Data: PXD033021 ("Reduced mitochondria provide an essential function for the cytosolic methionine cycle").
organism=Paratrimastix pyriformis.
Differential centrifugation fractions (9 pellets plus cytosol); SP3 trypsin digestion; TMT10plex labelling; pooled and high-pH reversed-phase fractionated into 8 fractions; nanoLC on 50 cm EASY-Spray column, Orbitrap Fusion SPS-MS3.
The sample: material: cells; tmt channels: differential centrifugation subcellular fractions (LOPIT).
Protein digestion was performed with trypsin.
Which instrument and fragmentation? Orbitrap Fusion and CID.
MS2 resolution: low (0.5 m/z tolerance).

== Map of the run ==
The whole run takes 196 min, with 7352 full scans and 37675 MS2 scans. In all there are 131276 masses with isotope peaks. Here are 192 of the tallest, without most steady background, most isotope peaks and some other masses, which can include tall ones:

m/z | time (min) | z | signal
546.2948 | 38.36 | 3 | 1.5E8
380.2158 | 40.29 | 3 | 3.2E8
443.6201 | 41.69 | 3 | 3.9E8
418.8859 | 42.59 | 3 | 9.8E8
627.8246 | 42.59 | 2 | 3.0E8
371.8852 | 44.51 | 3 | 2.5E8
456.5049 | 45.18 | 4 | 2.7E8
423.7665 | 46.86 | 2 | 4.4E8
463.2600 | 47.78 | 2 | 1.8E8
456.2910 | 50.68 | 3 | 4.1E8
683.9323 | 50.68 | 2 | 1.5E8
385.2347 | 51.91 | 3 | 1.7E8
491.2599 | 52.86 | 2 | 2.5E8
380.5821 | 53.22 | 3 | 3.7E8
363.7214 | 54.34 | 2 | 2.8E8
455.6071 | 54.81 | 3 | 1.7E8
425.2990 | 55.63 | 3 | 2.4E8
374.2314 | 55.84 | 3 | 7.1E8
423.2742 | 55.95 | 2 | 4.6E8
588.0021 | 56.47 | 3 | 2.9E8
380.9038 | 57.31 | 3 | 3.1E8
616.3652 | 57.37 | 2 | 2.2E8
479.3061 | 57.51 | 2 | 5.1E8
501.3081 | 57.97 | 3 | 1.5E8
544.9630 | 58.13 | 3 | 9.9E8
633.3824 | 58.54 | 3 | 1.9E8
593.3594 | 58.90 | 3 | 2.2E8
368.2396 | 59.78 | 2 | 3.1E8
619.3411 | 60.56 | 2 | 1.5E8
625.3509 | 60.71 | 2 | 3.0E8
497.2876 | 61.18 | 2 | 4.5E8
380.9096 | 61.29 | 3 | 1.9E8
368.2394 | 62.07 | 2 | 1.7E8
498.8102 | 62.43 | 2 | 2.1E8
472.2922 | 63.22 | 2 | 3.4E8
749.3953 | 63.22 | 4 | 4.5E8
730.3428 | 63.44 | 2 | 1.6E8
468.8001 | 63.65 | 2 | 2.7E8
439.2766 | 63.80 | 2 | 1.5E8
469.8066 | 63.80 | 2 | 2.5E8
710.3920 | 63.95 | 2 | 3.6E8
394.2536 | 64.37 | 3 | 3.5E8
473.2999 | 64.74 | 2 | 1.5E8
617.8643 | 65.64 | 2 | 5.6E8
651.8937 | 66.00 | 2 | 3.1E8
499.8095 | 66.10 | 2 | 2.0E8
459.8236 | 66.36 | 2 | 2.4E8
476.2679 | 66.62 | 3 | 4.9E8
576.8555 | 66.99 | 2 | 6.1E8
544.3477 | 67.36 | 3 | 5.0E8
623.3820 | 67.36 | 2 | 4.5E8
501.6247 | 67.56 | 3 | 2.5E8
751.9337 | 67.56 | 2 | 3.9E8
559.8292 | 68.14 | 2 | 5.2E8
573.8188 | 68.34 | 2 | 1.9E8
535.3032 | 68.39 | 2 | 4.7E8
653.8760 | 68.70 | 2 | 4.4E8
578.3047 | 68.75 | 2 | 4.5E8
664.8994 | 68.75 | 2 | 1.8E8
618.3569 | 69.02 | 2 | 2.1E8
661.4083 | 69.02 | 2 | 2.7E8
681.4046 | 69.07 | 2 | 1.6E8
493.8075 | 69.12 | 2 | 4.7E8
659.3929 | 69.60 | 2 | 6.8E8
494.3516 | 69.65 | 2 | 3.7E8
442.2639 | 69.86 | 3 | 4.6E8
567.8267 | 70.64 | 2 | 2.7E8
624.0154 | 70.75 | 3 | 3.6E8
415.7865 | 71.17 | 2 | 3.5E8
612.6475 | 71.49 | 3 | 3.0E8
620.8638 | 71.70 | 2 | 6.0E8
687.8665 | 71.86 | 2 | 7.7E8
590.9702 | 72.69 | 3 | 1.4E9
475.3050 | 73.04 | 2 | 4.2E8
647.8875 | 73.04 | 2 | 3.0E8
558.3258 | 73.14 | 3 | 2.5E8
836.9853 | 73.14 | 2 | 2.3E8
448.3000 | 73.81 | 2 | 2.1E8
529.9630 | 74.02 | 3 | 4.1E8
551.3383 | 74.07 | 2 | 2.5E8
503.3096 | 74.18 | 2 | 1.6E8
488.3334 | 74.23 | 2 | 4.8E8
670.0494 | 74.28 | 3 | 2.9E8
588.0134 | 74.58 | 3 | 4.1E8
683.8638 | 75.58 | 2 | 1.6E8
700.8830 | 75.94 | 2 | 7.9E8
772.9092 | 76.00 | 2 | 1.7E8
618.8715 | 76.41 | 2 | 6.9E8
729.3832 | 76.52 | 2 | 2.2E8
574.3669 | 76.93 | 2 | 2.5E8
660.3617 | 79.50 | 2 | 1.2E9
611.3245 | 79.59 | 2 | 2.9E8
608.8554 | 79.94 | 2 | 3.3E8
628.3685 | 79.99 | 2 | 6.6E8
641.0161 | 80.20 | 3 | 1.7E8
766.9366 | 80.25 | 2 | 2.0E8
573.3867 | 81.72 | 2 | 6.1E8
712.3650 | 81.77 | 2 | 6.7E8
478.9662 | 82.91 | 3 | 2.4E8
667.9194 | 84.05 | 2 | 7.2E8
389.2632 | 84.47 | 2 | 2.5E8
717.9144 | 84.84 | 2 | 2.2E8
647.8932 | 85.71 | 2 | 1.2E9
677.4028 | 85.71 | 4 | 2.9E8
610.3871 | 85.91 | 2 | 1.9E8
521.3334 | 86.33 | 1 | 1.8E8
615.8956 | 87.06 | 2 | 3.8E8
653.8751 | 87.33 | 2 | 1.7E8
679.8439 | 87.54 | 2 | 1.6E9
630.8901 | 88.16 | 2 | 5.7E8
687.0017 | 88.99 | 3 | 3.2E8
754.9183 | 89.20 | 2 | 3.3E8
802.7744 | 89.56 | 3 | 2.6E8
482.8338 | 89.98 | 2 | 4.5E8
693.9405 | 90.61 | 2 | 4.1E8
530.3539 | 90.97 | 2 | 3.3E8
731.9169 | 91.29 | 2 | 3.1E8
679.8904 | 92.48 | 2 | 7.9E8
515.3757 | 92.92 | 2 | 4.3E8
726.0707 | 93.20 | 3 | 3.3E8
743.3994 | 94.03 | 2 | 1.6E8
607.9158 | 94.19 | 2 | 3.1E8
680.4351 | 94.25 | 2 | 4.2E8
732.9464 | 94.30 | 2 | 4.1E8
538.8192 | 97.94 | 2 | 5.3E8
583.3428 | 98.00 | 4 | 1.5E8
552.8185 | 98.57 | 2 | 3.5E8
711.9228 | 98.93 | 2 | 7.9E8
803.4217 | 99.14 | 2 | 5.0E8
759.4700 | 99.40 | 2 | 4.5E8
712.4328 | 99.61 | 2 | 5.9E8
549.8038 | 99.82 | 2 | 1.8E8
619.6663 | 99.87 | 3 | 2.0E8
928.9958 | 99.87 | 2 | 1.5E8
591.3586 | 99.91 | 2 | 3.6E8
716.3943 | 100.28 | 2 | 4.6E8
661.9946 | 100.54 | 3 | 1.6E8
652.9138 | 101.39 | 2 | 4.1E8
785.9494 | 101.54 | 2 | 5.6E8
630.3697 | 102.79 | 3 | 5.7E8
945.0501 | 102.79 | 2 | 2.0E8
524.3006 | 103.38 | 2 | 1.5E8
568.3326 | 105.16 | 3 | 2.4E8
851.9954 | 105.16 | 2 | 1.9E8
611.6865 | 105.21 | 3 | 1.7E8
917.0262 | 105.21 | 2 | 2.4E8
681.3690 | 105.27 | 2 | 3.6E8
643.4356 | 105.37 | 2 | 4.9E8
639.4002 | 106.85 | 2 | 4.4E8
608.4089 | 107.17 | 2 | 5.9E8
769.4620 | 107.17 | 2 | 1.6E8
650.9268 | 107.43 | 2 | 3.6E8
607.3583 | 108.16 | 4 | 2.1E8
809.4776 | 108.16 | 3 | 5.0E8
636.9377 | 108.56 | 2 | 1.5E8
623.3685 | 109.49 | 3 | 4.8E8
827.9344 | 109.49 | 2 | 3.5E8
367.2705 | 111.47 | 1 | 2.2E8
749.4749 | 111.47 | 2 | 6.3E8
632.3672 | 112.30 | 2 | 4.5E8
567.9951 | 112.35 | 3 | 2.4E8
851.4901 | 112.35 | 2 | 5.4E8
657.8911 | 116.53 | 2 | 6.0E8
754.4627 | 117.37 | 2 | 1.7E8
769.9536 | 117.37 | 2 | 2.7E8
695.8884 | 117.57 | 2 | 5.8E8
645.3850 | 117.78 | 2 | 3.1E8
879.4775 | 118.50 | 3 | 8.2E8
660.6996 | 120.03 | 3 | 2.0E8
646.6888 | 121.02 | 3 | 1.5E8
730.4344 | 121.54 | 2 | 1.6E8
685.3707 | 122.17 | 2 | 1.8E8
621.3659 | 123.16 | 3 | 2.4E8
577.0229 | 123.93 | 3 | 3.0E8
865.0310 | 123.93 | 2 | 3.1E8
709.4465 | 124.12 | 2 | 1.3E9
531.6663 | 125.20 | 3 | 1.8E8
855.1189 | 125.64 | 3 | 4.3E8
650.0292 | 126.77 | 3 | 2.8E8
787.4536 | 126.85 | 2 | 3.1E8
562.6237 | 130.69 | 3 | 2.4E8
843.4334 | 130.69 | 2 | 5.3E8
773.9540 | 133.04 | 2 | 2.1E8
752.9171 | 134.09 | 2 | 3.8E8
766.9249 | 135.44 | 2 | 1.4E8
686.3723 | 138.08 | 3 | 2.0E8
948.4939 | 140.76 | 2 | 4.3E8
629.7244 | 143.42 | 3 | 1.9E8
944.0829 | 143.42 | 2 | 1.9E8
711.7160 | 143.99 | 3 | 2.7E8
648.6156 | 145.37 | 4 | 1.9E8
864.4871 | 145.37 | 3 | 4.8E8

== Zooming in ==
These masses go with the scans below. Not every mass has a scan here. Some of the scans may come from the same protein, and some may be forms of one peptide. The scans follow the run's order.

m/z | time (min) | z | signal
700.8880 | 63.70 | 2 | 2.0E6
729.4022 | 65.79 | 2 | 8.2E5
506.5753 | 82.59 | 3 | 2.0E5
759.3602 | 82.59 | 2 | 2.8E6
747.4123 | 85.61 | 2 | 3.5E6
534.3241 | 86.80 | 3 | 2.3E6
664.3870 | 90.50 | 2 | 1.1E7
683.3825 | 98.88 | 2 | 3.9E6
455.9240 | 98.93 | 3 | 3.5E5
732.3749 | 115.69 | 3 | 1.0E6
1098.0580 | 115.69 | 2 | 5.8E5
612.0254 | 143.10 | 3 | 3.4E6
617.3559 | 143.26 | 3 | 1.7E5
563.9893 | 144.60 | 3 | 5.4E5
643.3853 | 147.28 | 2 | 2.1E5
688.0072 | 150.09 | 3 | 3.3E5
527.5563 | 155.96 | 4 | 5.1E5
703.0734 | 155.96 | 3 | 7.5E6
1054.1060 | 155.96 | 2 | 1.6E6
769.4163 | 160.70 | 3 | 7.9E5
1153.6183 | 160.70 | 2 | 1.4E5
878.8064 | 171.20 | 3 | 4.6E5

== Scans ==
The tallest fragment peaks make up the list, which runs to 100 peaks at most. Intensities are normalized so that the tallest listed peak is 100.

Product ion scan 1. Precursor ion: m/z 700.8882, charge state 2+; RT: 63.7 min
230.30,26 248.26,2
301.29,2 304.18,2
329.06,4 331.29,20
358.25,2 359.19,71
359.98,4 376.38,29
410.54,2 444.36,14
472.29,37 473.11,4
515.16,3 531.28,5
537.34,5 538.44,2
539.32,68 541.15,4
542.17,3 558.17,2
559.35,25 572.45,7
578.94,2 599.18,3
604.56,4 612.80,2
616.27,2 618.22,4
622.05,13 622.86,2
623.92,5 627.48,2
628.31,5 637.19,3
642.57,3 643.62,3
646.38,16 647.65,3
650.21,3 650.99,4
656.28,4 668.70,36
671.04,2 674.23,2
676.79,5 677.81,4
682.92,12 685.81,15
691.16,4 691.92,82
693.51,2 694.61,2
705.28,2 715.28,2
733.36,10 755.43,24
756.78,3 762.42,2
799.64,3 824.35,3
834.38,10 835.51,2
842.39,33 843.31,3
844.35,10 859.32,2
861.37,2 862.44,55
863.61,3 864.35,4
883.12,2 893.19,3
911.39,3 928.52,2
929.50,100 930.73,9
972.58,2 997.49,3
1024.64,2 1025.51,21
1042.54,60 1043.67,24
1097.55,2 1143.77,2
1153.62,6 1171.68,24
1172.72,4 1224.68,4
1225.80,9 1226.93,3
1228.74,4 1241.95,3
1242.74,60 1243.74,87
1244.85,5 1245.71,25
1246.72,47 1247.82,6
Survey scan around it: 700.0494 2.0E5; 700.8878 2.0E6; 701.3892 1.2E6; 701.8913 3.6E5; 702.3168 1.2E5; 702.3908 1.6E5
Marked peaks: 376.38 [y_1 +K(tmt)], 539.32 [y_2 +Y], 755.43 [y_4 +SE], 842.39 [y_5 +S], 929.50 [y_6 +S], 1042.54 [y_7 +I], 359.19 [b_1 +(tmt)-E], 472.29 [b_2 +I], 559.35 [b_3 +S], 646.38 [b_4 +S], 733.36 [b_5 +S], 862.44 [b_6 +E], 1025.51 [b_7 +Y], 358.25 [y_1-H2O], 911.39 [y_6-H2O], 1024.64 [y_7-H2O], 628.31 [b_4-H2O], 844.35 [b_6-H2O], 331.29 [a_1], 444.36 [a_2], 531.28 [a_3], 997.49 [a_7], 691.92 [p-H2O^2], 473.11 [b_2 M+1], 843.31 [y_5 M+1], 863.61 [b_6 M+1], 1043.67 [y_7 M+1]
Possible identities: {"(tmt)-EISSSEYK(tmt)": "99%"}

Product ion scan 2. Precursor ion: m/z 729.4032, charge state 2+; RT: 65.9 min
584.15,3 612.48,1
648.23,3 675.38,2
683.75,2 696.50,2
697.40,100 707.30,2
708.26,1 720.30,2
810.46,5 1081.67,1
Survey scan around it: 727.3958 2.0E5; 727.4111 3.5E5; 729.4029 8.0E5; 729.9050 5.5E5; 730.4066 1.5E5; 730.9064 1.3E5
Marked peaks: 810.46 [y_8], 648.23 [b_4]
Possible identities: {"(tmt)-M(ox)AAEPTPGIVAR": "90%"}

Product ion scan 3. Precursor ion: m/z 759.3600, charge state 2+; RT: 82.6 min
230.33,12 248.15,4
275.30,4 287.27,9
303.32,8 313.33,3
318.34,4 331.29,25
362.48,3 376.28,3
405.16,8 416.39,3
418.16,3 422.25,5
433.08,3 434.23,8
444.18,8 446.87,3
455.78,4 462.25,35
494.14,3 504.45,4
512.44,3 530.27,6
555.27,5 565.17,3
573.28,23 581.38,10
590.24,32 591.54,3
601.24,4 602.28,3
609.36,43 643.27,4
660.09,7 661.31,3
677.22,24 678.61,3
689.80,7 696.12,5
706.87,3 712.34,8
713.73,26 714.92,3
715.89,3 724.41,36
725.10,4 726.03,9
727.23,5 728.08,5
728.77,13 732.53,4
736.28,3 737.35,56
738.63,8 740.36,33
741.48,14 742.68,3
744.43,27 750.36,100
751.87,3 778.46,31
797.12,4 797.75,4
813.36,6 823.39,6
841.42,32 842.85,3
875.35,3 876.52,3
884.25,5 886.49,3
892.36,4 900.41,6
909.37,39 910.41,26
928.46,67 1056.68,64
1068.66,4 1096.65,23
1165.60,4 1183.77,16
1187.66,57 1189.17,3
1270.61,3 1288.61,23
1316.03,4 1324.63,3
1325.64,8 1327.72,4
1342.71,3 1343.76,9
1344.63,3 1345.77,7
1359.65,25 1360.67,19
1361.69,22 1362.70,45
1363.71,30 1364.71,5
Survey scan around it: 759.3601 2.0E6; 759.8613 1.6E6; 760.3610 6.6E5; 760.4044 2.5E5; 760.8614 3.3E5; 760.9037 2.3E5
Marked peaks: 422.25 [y_3 +SC(cam)R], 590.24 [y_5 +PA], 677.22 [y_6 +S], 778.46 [y_7 +T], 909.37 [y_8 +M], 1056.68 [y_9 +F], 1187.66 [y_10 +M], 331.29 [b_1 +(tmt)-T], 462.25 [b_2 +M], 609.36 [b_3 +F], 740.36 [b_4 +M], 841.42 [b_5 +T], 928.46 [b_6 +S], 1096.65 [b_8 +PA], 1343.76 [b_10 +SC(cam)], 405.16 [y_3-NH3], 573.28 [y_5-NH3], 892.36 [y_8-NH3], 444.18 [b_2-H2O], 823.39 [b_5-H2O], 1165.60 [b_9-H2O], 1325.64 [b_10-H2O], 303.32 [a_1], 434.23 [a_2], 581.38 [a_3], 712.34 [a_4], 750.36 [p-H2O^2], 741.48 [b_4 M+1], 1344.63 [b_10 M+1]
Possible identities: {"(tmt)-TMFMTSPASC(cam)R": "99%"}

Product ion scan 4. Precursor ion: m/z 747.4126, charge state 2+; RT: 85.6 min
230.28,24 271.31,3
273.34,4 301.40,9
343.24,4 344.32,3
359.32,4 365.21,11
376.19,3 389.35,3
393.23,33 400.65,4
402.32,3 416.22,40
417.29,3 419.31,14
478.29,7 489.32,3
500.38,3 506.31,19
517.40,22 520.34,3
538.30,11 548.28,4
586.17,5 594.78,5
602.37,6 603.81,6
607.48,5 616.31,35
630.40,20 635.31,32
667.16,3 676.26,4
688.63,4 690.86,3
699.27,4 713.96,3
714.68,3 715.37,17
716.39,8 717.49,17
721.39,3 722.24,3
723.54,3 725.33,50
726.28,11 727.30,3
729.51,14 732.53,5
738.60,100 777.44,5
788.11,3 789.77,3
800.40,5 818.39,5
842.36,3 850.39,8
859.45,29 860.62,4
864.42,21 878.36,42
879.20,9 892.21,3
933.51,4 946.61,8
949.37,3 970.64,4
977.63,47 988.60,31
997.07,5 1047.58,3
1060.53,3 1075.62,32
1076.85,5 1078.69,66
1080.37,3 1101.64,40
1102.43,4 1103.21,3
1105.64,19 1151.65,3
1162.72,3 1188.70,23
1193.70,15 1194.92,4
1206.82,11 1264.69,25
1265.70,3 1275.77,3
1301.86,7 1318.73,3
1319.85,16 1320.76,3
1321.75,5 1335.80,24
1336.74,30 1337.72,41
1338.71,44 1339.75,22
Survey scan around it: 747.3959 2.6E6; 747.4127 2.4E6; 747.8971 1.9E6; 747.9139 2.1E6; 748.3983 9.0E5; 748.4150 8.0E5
Marked peaks: 389.35 [y_3 +TLR], 517.40 [y_4 +Q], 616.31 [y_5 +V], 859.45 [y_7 +NE], 988.60 [y_8 +E], 1101.64 [y_9 +I], 393.23 [b_1 +(tmt)-Y], 506.31 [b_2 +I], 635.31 [b_3 +E], 878.36 [b_5 +NE], 977.63 [b_6 +V], 1105.64 [b_7 +Q], 1206.82 [b_8 +T], 1319.85 [b_9 +L], 842.36 [y_7-NH3], 1188.70 [b_8-H2O], 365.21 [a_1], 478.29 [a_2], 607.48 [a_3], 721.39 [a_4], 738.60 [p-H2O^2], 860.62 [y_7 M+1], 879.20 [b_5 M+1], 1320.76 [b_9 M+1]
Possible identities: {"(tmt)-YIENEVQTLR": "99%"}

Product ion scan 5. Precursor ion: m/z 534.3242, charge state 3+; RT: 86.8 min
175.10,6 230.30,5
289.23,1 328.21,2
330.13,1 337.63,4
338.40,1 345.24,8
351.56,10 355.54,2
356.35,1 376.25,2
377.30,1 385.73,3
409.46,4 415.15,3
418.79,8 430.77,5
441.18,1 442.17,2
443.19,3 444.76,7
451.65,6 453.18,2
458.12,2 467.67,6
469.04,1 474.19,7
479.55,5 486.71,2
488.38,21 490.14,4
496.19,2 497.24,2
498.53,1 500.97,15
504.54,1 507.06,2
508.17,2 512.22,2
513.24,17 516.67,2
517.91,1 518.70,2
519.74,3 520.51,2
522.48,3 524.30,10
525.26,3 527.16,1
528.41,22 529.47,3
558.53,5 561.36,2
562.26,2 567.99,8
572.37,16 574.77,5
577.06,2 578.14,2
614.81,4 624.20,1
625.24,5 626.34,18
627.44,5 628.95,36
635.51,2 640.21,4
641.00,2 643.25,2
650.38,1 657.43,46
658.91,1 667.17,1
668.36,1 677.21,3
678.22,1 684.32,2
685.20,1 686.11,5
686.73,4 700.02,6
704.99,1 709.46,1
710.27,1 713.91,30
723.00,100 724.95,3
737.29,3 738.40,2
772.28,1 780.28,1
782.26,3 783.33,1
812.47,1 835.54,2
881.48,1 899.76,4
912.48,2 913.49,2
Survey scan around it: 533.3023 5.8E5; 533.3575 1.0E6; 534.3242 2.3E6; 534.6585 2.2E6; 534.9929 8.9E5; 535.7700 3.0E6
Marked peaks: 175.10 [y_1 +R], 626.34 [y_6], 351.56 [b_2^2 +(tmt)-DK(tmt)], 488.38 [b_4^2 +WS], 572.37 [b_6^2 +PA], 657.43 [b_8^2 +LG], 713.91 [b_9^2 +I], 345.24 [y_3 or b_1], 628.95 [y_9^2 or b_7^2], 627.44 [y_6 M+1]
Possible identities: {"(tmt)-DK(tmt)WSPALGIR": "99%"}

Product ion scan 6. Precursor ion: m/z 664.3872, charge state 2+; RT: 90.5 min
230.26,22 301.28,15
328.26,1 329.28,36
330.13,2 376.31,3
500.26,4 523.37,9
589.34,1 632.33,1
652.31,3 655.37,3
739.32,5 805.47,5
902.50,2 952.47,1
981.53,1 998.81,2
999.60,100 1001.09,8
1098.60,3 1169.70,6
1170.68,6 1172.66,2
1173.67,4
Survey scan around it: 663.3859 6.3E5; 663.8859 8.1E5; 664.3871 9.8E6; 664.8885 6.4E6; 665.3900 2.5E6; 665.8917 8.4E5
Marked peaks: 376.31 [y_1 +K(tmt)], 523.37 [y_2 +F], 652.31 [y_3 +E], 739.32 [y_4 +S], 902.50 [y_5 +Y], 999.60 [y_6 +P], 500.26 [y_6^2], 329.28 [b_1 +(tmt)-V], 589.34 [b_3 +PY], 805.47 [b_5 +SE], 952.47 [b_6 +F], 981.53 [y_6-H2O], 301.28 [a_1], 655.37 [p-H2O^2]
Possible identities: {"(tmt)-VPYSEFK(tmt)": "99%"}

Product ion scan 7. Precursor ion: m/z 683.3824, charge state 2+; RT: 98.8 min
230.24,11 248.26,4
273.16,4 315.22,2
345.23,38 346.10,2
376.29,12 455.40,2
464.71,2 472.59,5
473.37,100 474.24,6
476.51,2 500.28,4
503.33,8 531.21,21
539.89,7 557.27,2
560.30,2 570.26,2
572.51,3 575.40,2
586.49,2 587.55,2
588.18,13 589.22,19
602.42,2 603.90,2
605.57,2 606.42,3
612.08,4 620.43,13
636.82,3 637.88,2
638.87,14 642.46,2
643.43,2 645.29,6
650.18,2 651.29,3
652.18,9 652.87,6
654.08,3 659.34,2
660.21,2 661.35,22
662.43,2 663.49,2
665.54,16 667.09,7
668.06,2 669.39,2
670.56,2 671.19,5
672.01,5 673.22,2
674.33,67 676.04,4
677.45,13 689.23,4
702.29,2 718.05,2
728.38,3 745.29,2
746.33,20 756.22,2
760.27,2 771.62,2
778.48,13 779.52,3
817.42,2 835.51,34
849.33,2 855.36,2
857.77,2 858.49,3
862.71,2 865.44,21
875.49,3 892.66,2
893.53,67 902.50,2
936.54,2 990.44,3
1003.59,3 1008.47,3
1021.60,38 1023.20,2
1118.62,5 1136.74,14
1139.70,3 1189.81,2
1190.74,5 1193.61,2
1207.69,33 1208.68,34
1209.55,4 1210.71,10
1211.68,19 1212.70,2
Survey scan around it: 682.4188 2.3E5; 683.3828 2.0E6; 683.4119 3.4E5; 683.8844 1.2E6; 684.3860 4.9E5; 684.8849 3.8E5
Marked peaks: 376.29 [y_1 +K(tmt)], 473.37 [y_2 +P], 620.43 [y_3 +F], 677.45 [y_4 +G], 778.48 [y_5 +T], 835.51 [y_6 +G], 1021.60 [y_7 +W], 345.23 [b_1 +(tmt)-D], 531.21 [b_2 +W], 588.18 [b_3 +G], 689.23 [b_4 +T], 746.33 [b_5 +G], 893.53 [b_6 +F], 990.44 [b_7 +P], 602.42 [y_3-H2O], 817.42 [y_6-H2O], 1003.59 [y_7-H2O], 728.38 [b_5-H2O], 875.49 [b_6-H2O], 503.33 [a_2], 661.35 [a_4], 865.44 [a_6], 674.33 [p-H2O^2], 474.24 [y_2 M+1], 779.52 [y_5 M+1]
Possible identities: {"(tmt)-DWGTGFPK(tmt)": "99%"}

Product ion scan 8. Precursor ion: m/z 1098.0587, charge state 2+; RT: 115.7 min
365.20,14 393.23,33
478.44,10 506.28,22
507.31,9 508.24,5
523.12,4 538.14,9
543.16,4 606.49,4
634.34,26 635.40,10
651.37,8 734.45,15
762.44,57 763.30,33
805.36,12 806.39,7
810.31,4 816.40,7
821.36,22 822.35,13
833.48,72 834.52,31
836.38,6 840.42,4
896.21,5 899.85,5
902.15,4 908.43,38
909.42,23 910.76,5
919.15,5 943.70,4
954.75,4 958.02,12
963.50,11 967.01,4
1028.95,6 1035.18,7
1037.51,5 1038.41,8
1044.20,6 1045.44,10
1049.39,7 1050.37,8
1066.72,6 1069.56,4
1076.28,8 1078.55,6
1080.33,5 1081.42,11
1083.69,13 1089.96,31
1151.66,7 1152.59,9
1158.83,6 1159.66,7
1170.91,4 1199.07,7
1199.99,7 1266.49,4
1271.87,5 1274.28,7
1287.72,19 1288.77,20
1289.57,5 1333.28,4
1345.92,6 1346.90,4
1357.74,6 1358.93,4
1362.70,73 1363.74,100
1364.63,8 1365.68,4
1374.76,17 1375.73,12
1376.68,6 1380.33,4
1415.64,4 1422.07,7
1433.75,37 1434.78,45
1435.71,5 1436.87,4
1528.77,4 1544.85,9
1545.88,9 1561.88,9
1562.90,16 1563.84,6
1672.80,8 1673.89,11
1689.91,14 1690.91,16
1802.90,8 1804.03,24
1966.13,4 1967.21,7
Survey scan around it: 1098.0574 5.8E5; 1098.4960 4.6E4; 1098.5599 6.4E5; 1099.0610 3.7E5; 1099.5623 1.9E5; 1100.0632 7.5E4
Marked peaks: 538.14 [y_4], 821.36 [y_6 +PW], 908.43 [y_7 +S], 1037.51 [y_8 +E], 1151.66 [y_9 +N], 1362.70 [y_11 +PN], 1433.75 [y_12 +A], 1561.88 [y_13 +Q], 1689.91 [y_14 +Q], 1802.90 [y_15 +I], 902.15 [y_15^2], 393.23 [b_1 +(tmt)-Y], 506.28 [b_2 +I], 634.34 [b_3 +Q], 762.44 [b_4 +Q], 833.48 [b_5 +A], 1287.72 [b_9], 1374.76 [b_10 +S], 1415.64 [y_12-H2O], 1672.80 [y_14-NH3], 816.40 [b_5-NH3], 1357.74 [b_10-NH3], 365.20 [a_1], 478.44 [a_2], 606.49 [a_3], 734.45 [a_4], 1089.96 [p-NH3^2], 507.31 [b_2 M+1], 635.40 [b_3 M+1], 763.30 [b_4 M+1], 822.35 [y_6 M+1], 834.52 [b_5 M+1], 909.42 [y_7 M+1], 1358.93 [b_10-NH3 M+1], 1375.73 [b_10 M+1], 1690.91 [y_14 M+1]
Possible identities: {"(tmt)-YIQQAPNNESPWSYLR": "99%"}

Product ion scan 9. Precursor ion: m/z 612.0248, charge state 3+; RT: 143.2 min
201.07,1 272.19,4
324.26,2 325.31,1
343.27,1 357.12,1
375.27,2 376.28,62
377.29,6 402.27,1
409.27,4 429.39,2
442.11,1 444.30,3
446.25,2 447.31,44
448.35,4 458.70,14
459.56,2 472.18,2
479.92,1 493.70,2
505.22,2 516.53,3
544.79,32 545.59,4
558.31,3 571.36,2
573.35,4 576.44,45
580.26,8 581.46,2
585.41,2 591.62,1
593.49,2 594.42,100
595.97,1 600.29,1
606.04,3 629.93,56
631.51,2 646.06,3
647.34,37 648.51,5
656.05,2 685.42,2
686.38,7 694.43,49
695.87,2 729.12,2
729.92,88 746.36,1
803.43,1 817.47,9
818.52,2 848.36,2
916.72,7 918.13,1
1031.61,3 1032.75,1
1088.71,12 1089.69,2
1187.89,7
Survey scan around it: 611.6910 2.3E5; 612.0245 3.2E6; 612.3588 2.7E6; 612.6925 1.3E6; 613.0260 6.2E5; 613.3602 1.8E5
Marked peaks: 376.28 [y_1 +K(tmt)], 447.31 [y_2 +A], 576.44 [y_3 +E], 647.34 [y_4 +A], 573.35 [b_3 +(tmt)-LVM], 686.38 [b_4 +I], 817.47 [b_5 +M], 916.72 [b_6 +V], 458.70 [b_6^2], 1031.61 [b_7 +D], 516.53 [b_7^2], 1088.71 [b_8 +G], 544.79 [b_8^2], 1187.89 [b_9 +V], 594.42 [b_9^2], 629.93 [b_10^2 +A], 694.43 [b_11^2 +E], 729.92 [b_12^2 +A], 429.39 [y_2-H2O], 558.31 [y_3-H2O], 585.41 [b_9-H2O^2], 606.04 [p-H2O^3], 377.29 [y_1 M+1], 448.35 [y_2 M+1], 648.51 [y_4 M+1], 818.52 [b_5 M+1], 1032.75 [b_7 M+1], 1089.69 [b_8 M+1]
Possible identities: {"(tmt)-LVMIMVDGVAEAK(tmt)": "99%"}

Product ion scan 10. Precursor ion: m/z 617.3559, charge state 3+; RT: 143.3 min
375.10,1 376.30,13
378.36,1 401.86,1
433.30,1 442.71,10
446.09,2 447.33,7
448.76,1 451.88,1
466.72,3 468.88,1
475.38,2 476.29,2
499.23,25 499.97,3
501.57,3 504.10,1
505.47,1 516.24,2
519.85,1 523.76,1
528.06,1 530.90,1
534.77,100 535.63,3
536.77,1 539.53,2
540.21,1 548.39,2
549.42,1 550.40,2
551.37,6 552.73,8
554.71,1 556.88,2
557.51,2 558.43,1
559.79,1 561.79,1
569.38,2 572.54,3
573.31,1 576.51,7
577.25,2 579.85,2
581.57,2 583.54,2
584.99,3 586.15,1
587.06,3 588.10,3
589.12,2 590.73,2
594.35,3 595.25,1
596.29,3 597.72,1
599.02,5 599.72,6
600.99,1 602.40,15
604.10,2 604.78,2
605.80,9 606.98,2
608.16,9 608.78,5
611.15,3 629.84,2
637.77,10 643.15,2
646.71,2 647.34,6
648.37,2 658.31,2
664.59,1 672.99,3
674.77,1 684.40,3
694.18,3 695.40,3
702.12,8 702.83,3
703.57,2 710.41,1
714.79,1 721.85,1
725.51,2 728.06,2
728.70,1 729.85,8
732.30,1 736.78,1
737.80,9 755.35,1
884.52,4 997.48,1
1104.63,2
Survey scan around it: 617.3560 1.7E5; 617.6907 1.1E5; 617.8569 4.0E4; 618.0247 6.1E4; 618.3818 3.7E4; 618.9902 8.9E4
Compared with scan 9, this peptide measures about 15.99 Da heavier. The peaks in common include that scan's y_1, y_2, y_3 and y_4. Shifted by that mass, divided by the ion's charge: that scan's b_9^2 to 602.40, b_10^2 to 637.77, b_12^2 to 737.80.
Marked peaks: 376.30 [y_1 +K(tmt)], 447.33 [y_2 +A], 576.51 [y_3 +E], 647.34 [y_4 +A], 602.40 [b_9^2], 637.77 [b_10^2 +A], 737.80 [b_12^2 +EA], 648.37 [y_4 M+1]
Possible identities: {"(tmt)-LVMIM(ox)VDGVAEAK(tmt)": "65%", "(tmt)-LVM(ox)IMVDGVAEAK(tmt)": "25%"}
The fragments leave the site open.

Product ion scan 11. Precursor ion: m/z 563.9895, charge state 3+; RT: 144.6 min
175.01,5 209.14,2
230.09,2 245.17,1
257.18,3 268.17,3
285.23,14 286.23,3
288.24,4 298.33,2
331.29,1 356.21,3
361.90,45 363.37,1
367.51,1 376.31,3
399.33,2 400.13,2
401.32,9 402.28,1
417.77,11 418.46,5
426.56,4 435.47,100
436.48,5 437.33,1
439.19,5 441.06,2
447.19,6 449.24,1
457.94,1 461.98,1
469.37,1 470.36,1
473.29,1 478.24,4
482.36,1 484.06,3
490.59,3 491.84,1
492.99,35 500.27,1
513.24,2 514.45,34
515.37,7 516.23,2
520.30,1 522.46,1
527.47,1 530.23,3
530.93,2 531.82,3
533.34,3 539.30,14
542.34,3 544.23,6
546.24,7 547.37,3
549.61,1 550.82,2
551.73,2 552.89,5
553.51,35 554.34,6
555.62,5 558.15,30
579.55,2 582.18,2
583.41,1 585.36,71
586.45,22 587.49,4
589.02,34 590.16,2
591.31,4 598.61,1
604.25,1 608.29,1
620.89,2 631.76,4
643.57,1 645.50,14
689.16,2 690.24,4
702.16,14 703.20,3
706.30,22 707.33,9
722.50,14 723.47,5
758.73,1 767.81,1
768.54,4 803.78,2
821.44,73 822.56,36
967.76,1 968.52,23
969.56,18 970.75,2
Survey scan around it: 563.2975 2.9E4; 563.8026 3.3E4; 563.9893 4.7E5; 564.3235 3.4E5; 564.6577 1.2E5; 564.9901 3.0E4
Marked peaks: 288.24 [y_2 +LR], 401.32 [y_3 +L], 514.45 [y_4 +L], 585.36 [y_5 +A], 722.50 [y_6 +H], 361.90 [y_6^2], 435.47 [y_7^2 +F], 492.99 [y_8^2 +D], 478.24 [b_2 +(tmt)-TF], 591.31 [b_3 +L], 706.30 [b_4 +D], 821.44 [b_5 +D], 968.52 [b_6 +F], 553.51 [b_7^2 +H], 589.02 [b_8^2 +A], 645.50 [b_9^2 +L], 702.16 [b_10^2 +L], 558.15 [p-H2O^3], 402.28 [y_3 M+1], 515.37 [y_4 M+1], 586.45 [y_5 M+1], 707.33 [b_4 M+1], 723.47 [y_6 M+1], 822.56 [b_5 M+1]
Possible identities: {"(tmt)-TFLDDFHALLLR": "99%"}

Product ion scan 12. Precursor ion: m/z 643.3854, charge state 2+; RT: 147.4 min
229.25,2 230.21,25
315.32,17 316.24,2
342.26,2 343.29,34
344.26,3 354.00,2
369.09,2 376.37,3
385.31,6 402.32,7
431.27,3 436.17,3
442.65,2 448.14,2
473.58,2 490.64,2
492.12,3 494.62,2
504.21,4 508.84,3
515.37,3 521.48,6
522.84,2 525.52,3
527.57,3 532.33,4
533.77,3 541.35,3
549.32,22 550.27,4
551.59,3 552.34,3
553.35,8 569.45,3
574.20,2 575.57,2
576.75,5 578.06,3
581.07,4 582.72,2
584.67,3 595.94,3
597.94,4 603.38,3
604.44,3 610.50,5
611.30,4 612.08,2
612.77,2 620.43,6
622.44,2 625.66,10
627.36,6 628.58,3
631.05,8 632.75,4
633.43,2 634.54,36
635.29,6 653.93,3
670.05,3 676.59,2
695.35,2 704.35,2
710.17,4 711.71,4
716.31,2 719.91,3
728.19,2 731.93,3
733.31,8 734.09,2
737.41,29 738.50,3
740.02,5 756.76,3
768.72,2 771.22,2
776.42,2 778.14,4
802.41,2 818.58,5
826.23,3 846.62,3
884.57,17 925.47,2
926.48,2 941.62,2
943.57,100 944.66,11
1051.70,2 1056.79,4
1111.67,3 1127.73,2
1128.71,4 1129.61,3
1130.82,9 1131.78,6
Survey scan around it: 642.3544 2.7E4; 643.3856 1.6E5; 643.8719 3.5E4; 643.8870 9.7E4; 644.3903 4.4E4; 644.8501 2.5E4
Marked peaks: no assignments
Possible identities: unknown

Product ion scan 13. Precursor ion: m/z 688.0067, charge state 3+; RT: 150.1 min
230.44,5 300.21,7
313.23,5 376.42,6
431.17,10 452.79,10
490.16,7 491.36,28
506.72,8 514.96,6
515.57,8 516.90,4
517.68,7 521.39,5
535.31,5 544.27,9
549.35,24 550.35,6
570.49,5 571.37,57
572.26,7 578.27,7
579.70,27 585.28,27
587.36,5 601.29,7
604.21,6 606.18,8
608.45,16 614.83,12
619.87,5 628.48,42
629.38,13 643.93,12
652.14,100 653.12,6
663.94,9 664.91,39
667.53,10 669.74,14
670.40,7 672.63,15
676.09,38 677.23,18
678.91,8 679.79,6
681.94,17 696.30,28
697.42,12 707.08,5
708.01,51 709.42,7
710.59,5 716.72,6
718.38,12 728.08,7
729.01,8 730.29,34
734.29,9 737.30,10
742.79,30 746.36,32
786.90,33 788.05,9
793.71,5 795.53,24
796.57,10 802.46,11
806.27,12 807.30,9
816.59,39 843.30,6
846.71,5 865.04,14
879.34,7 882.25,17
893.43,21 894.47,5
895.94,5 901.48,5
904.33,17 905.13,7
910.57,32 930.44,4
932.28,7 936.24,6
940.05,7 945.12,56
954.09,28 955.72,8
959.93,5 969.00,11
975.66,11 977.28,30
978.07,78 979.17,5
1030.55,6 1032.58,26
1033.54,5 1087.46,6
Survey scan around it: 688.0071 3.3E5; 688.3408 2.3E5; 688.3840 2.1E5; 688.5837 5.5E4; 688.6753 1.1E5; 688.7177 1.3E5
Marked peaks: 300.21 [y_3 +GSH], 431.17 [y_4 +M], 578.27 [y_5 +F], 806.27 [y_7 +DL], 893.43 [y_8 +S], 1030.55 [y_9 +H], 1087.46 [y_10 +G], 544.27 [y_10^2], 579.70 [y_11^2 +A], 746.36 [y_13^2 +FW], 571.37 [b_3 +(tmt)-LLD], 718.38 [b_4 +F], 904.33 [b_5 +W], 975.66 [b_6 +A], 1032.58 [b_7 +G], 585.28 [b_8^2 +H], 742.79 [b_11^2 +SDL], 816.59 [b_12^2 +F], 882.25 [b_13^2 +M], 910.57 [b_14^2 +G], 954.09 [b_15^2 +S], 663.94 [y_12-H2O^2], 945.12 [b_15-H2O^2], 572.26 [b_3 M+1], 894.47 [y_8 M+1], 905.13 [b_5 M+1], 1033.54 [b_7 M+1]
Possible identities: {"(tmt)-LLDFWAGHSDLFMGSH": "99%"}

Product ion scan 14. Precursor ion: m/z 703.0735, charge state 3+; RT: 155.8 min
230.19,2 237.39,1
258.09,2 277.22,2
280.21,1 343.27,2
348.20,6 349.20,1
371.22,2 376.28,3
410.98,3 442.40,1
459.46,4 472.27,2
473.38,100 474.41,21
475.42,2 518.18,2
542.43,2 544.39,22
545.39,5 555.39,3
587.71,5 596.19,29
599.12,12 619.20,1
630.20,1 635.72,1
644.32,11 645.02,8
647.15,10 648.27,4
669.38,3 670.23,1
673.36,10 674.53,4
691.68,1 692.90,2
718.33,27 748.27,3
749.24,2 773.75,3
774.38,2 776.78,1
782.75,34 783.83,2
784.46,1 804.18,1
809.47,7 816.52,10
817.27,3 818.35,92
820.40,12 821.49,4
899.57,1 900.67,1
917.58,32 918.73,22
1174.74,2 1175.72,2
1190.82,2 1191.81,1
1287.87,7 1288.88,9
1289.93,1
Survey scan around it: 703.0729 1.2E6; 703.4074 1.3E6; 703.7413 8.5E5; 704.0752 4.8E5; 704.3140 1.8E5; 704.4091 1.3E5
Marked peaks: 376.28 [y_1 +K(tmt)], 473.38 [y_2 +P], 544.39 [y_3 +A], 673.36 [y_4 +E], 820.40 [y_5 +F], 410.98 [y_5^2], 596.19 [y_8^2 +PC(cam)I], 343.27 [b_1 +(tmt)-L], 555.39 [b_3 +VL], 669.38 [b_4 +N], 816.52 [b_5 +F], 917.58 [b_6 +T], 1174.74 [b_8 +PC(cam)], 1287.87 [b_9 +I], 644.32 [b_9^2], 718.33 [b_10^2 +F], 782.75 [b_11^2 +E], 818.35 [b_12^2 +A], 474.41 [y_2 M+1], 545.39 [y_3 M+1], 670.23 [b_4 M+1], 674.53 [y_4 M+1], 821.49 [y_5 M+1], 918.73 [b_6 M+1]
Possible identities: {"(tmt)-LVLNFTPC(cam)IFEAPK(tmt)": "99%"}

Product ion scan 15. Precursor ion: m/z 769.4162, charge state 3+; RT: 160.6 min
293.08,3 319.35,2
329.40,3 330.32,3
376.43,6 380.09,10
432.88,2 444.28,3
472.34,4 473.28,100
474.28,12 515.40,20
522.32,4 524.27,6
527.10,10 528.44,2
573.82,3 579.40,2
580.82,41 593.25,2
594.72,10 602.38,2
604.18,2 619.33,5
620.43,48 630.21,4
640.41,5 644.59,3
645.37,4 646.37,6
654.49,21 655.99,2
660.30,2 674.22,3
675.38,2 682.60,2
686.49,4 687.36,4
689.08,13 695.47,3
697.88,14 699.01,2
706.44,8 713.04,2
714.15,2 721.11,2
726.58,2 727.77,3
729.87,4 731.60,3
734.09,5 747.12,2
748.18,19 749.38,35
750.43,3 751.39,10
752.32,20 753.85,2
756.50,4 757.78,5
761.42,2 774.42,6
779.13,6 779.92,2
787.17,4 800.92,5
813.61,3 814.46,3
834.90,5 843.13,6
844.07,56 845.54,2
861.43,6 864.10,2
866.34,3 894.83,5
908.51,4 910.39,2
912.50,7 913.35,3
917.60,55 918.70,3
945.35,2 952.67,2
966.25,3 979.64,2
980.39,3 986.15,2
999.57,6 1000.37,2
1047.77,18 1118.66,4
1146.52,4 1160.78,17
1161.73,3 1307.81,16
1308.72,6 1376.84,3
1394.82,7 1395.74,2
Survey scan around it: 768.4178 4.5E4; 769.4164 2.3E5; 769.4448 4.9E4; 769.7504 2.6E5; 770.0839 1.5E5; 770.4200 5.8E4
Marked peaks: 376.43 [y_1 +K(tmt)], 473.28 [y_2 +P], 620.43 [y_3 +F], 749.38 [y_4 +E], 912.50 [y_5 +Y], 999.57 [y_6 +S], 444.28 [b_2 +(tmt)-TL], 515.40 [b_3 +A], 646.37 [b_4 +M], 774.42 [b_5 +Q], 861.43 [b_6 +S], 1047.77 [b_7 +W], 1160.78 [b_8 +L], 580.82 [b_8^2], 1307.81 [b_9 +F], 654.49 [b_9^2], 1394.82 [b_10 +S], 697.88 [b_10^2], 844.07 [b_12^2 +YE], 917.60 [b_13^2 +F], 756.50 [b_5-H2O], 689.08 [b_10-H2O^2], 474.28 [y_2 M+1], 750.43 [y_4 M+1], 913.35 [y_5 M+1], 1161.73 [b_8 M+1], 1308.72 [b_9 M+1], 1395.74 [b_10 M+1]
Possible identities: {"(tmt)-TLAMQSWLFSYEFPK(tmt)": "99%"}

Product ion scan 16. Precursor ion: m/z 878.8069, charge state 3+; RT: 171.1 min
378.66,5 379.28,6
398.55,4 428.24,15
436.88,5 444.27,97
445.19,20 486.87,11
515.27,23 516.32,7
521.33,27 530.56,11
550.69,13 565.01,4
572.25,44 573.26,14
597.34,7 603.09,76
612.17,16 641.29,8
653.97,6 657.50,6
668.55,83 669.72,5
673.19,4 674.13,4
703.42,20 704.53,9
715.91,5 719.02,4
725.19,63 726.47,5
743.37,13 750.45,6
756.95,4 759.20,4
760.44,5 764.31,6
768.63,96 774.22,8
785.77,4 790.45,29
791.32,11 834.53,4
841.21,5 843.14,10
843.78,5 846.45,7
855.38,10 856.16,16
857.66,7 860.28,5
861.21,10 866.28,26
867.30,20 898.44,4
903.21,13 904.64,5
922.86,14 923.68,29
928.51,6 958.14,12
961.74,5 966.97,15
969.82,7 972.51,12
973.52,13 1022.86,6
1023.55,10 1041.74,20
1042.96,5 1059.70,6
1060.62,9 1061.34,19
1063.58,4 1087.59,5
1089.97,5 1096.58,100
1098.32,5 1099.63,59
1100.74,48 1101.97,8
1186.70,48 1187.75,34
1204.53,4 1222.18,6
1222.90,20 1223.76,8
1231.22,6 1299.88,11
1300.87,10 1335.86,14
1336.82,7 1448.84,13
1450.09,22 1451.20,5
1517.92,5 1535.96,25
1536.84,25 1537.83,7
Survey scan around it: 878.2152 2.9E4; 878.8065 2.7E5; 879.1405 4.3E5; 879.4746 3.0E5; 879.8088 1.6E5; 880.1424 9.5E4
Marked peaks: 444.27 [y_4], 515.27 [y_5 +A], 572.25 [y_6 +G], 703.42 [y_7 +M], 790.45 [y_8 +S], 1099.63 [y_11 +PVL], 550.69 [y_11^2], 1186.70 [y_12 +S], 1299.88 [y_13 +L], 972.51 [b_7], 486.87 [b_7^2], 1059.70 [b_8 +S], 1335.86 [b_10 +YI], 668.55 [b_10^2], 1448.84 [b_11 +L], 725.19 [b_11^2], 1535.96 [b_12 +S], 768.63 [b_12^2], 966.97 [b_16^2], 1060.62 [b_18^2 +MG], 715.91 [b_11-H2O^2], 857.66 [b_14-H2O^2], 445.19 [y_4 M+1], 516.32 [y_5 M+1], 573.26 [y_6 M+1], 704.53 [y_7 M+1], 791.32 [y_8 M+1], 1100.74 [y_11 M+1], 1187.75 [y_12 M+1], 1300.87 [y_13 M+1], 1336.82 [b_10 M+1], 1536.84 [b_12 M+1]
Possible identities: {"(tmt)-DEQATVVSYILSPVLSMGAPTAR": "99%"}

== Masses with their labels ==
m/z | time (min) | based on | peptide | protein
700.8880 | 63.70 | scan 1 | (tmt)-EISSSEYK(tmt) | Coiled-coil domain-containing protein 47 (A0ABQ8UEV3)
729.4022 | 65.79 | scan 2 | (tmt)-M(ox)AAEPTPGIVAR | Protein farnesyltransferase/geranylgeranyltransferase type-1 subunit alpha (A0ABQ8UEK9)
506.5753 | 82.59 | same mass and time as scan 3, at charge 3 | (tmt)-TMFMTSPASC(cam)R | FACT complex subunit SPT16 N-terminal lobe domain-containing protein (A0ABQ8U2G9)
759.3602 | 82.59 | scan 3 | (tmt)-TMFMTSPASC(cam)R | FACT complex subunit SPT16 N-terminal lobe domain-containing protein (A0ABQ8U2G9)
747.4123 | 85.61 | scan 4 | (tmt)-YIENEVQTLR | Protein kinase domain-containing protein (A0ABQ8UTN7)
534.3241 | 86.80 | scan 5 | (tmt)-DK(tmt)WSPALGIR | Protein farnesyltransferase/geranylgeranyltransferase type-1 subunit alpha (A0ABQ8UEK9)
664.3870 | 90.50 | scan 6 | (tmt)-VPYSEFK(tmt) | protein-tyrosine-phosphatase (A0ABQ8URQ5)
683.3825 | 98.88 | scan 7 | (tmt)-DWGTGFPK(tmt) | protein-tyrosine-phosphatase (A0ABQ8URQ5)
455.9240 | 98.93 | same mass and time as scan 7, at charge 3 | (tmt)-DWGTGFPK(tmt) | protein-tyrosine-phosphatase (A0ABQ8URQ5)
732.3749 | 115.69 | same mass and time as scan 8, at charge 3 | (tmt)-YIQQAPNNESPWSYLR | Protein farnesyltransferase/geranylgeranyltransferase type-1 subunit alpha (A0ABQ8UEK9)
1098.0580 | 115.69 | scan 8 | (tmt)-YIQQAPNNESPWSYLR | Protein farnesyltransferase/geranylgeranyltransferase type-1 subunit alpha (A0ABQ8UEK9)
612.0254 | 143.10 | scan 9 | (tmt)-LVMIMVDGVAEAK(tmt) | Coiled-coil domain-containing protein 47 (A0ABQ8UEV3)
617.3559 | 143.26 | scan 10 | (tmt)-LVMIM(ox)VDGVAEAK(tmt) (site uncertain) | Coiled-coil domain-containing protein 47 (A0ABQ8UEV3)
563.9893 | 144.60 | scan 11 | (tmt)-TFLDDFHALLLR | Protein kinase domain-containing protein (A0ABQ8UTN7)
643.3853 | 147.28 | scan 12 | not assigned | -
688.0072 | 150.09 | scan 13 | (tmt)-LLDFWAGHSDLFMGSH | FACT complex subunit SPT16 N-terminal lobe domain-containing protein (A0ABQ8U2G9)
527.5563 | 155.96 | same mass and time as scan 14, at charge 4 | (tmt)-LVLNFTPC(cam)IFEAPK(tmt) | Coiled-coil domain-containing protein 47 (A0ABQ8UEV3)
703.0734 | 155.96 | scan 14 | (tmt)-LVLNFTPC(cam)IFEAPK(tmt) | Coiled-coil domain-containing protein 47 (A0ABQ8UEV3)
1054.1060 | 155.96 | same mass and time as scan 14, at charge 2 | (tmt)-LVLNFTPC(cam)IFEAPK(tmt) | Coiled-coil domain-containing protein 47 (A0ABQ8UEV3)
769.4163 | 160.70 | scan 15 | (tmt)-TLAMQSWLFSYEFPK(tmt) | FACT complex subunit SPT16 N-terminal lobe domain-containing protein (A0ABQ8U2G9)
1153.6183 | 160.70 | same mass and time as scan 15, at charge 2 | (tmt)-TLAMQSWLFSYEFPK(tmt) | FACT complex subunit SPT16 N-terminal lobe domain-containing protein (A0ABQ8U2G9)
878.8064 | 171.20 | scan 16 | (tmt)-DEQATVVSYILSPVLSMGAPTAR | Protein kinase domain-containing protein (A0ABQ8UTN7)

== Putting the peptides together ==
- Scans 1, 9, 10 and 14: 3 peptides of Coiled-coil domain-containing protein 47 (PAPYR_8039, A0ABQ8UEV3). These scans cover residues 99-106, 266-279 and 351-363 of its 444 residues.
- Scans 2, 5 and 8: 3 peptides of Protein farnesyltransferase/geranylgeranyltransferase type-1 subunit alpha (PAPYR_7841, A0ABQ8UEK9). These scans cover residues 15-26, 93-102 and 357-372 of its 473 residues.
- Scans 3, 13 and 15: 3 peptides of FACT complex subunit SPT16 N-terminal lobe domain-containing protein (PAPYR_13419, A0ABQ8U2G9). These scans cover residues 32-47 and 62-87 of its 99 residues.
- Scans 4, 11 and 16: 3 peptides of Protein kinase domain-containing protein (PAPYR_478, A0ABQ8UTN7). These scans cover residues 4-15, 211-233 and 298-307 of its 509 residues.
- Scans 6 and 7: 2 peptides of protein-tyrosine-phosphatase (PAPYR_3754, A0ABQ8URQ5). These scans cover residues 113-119 and 228-235 of its 1045 residues.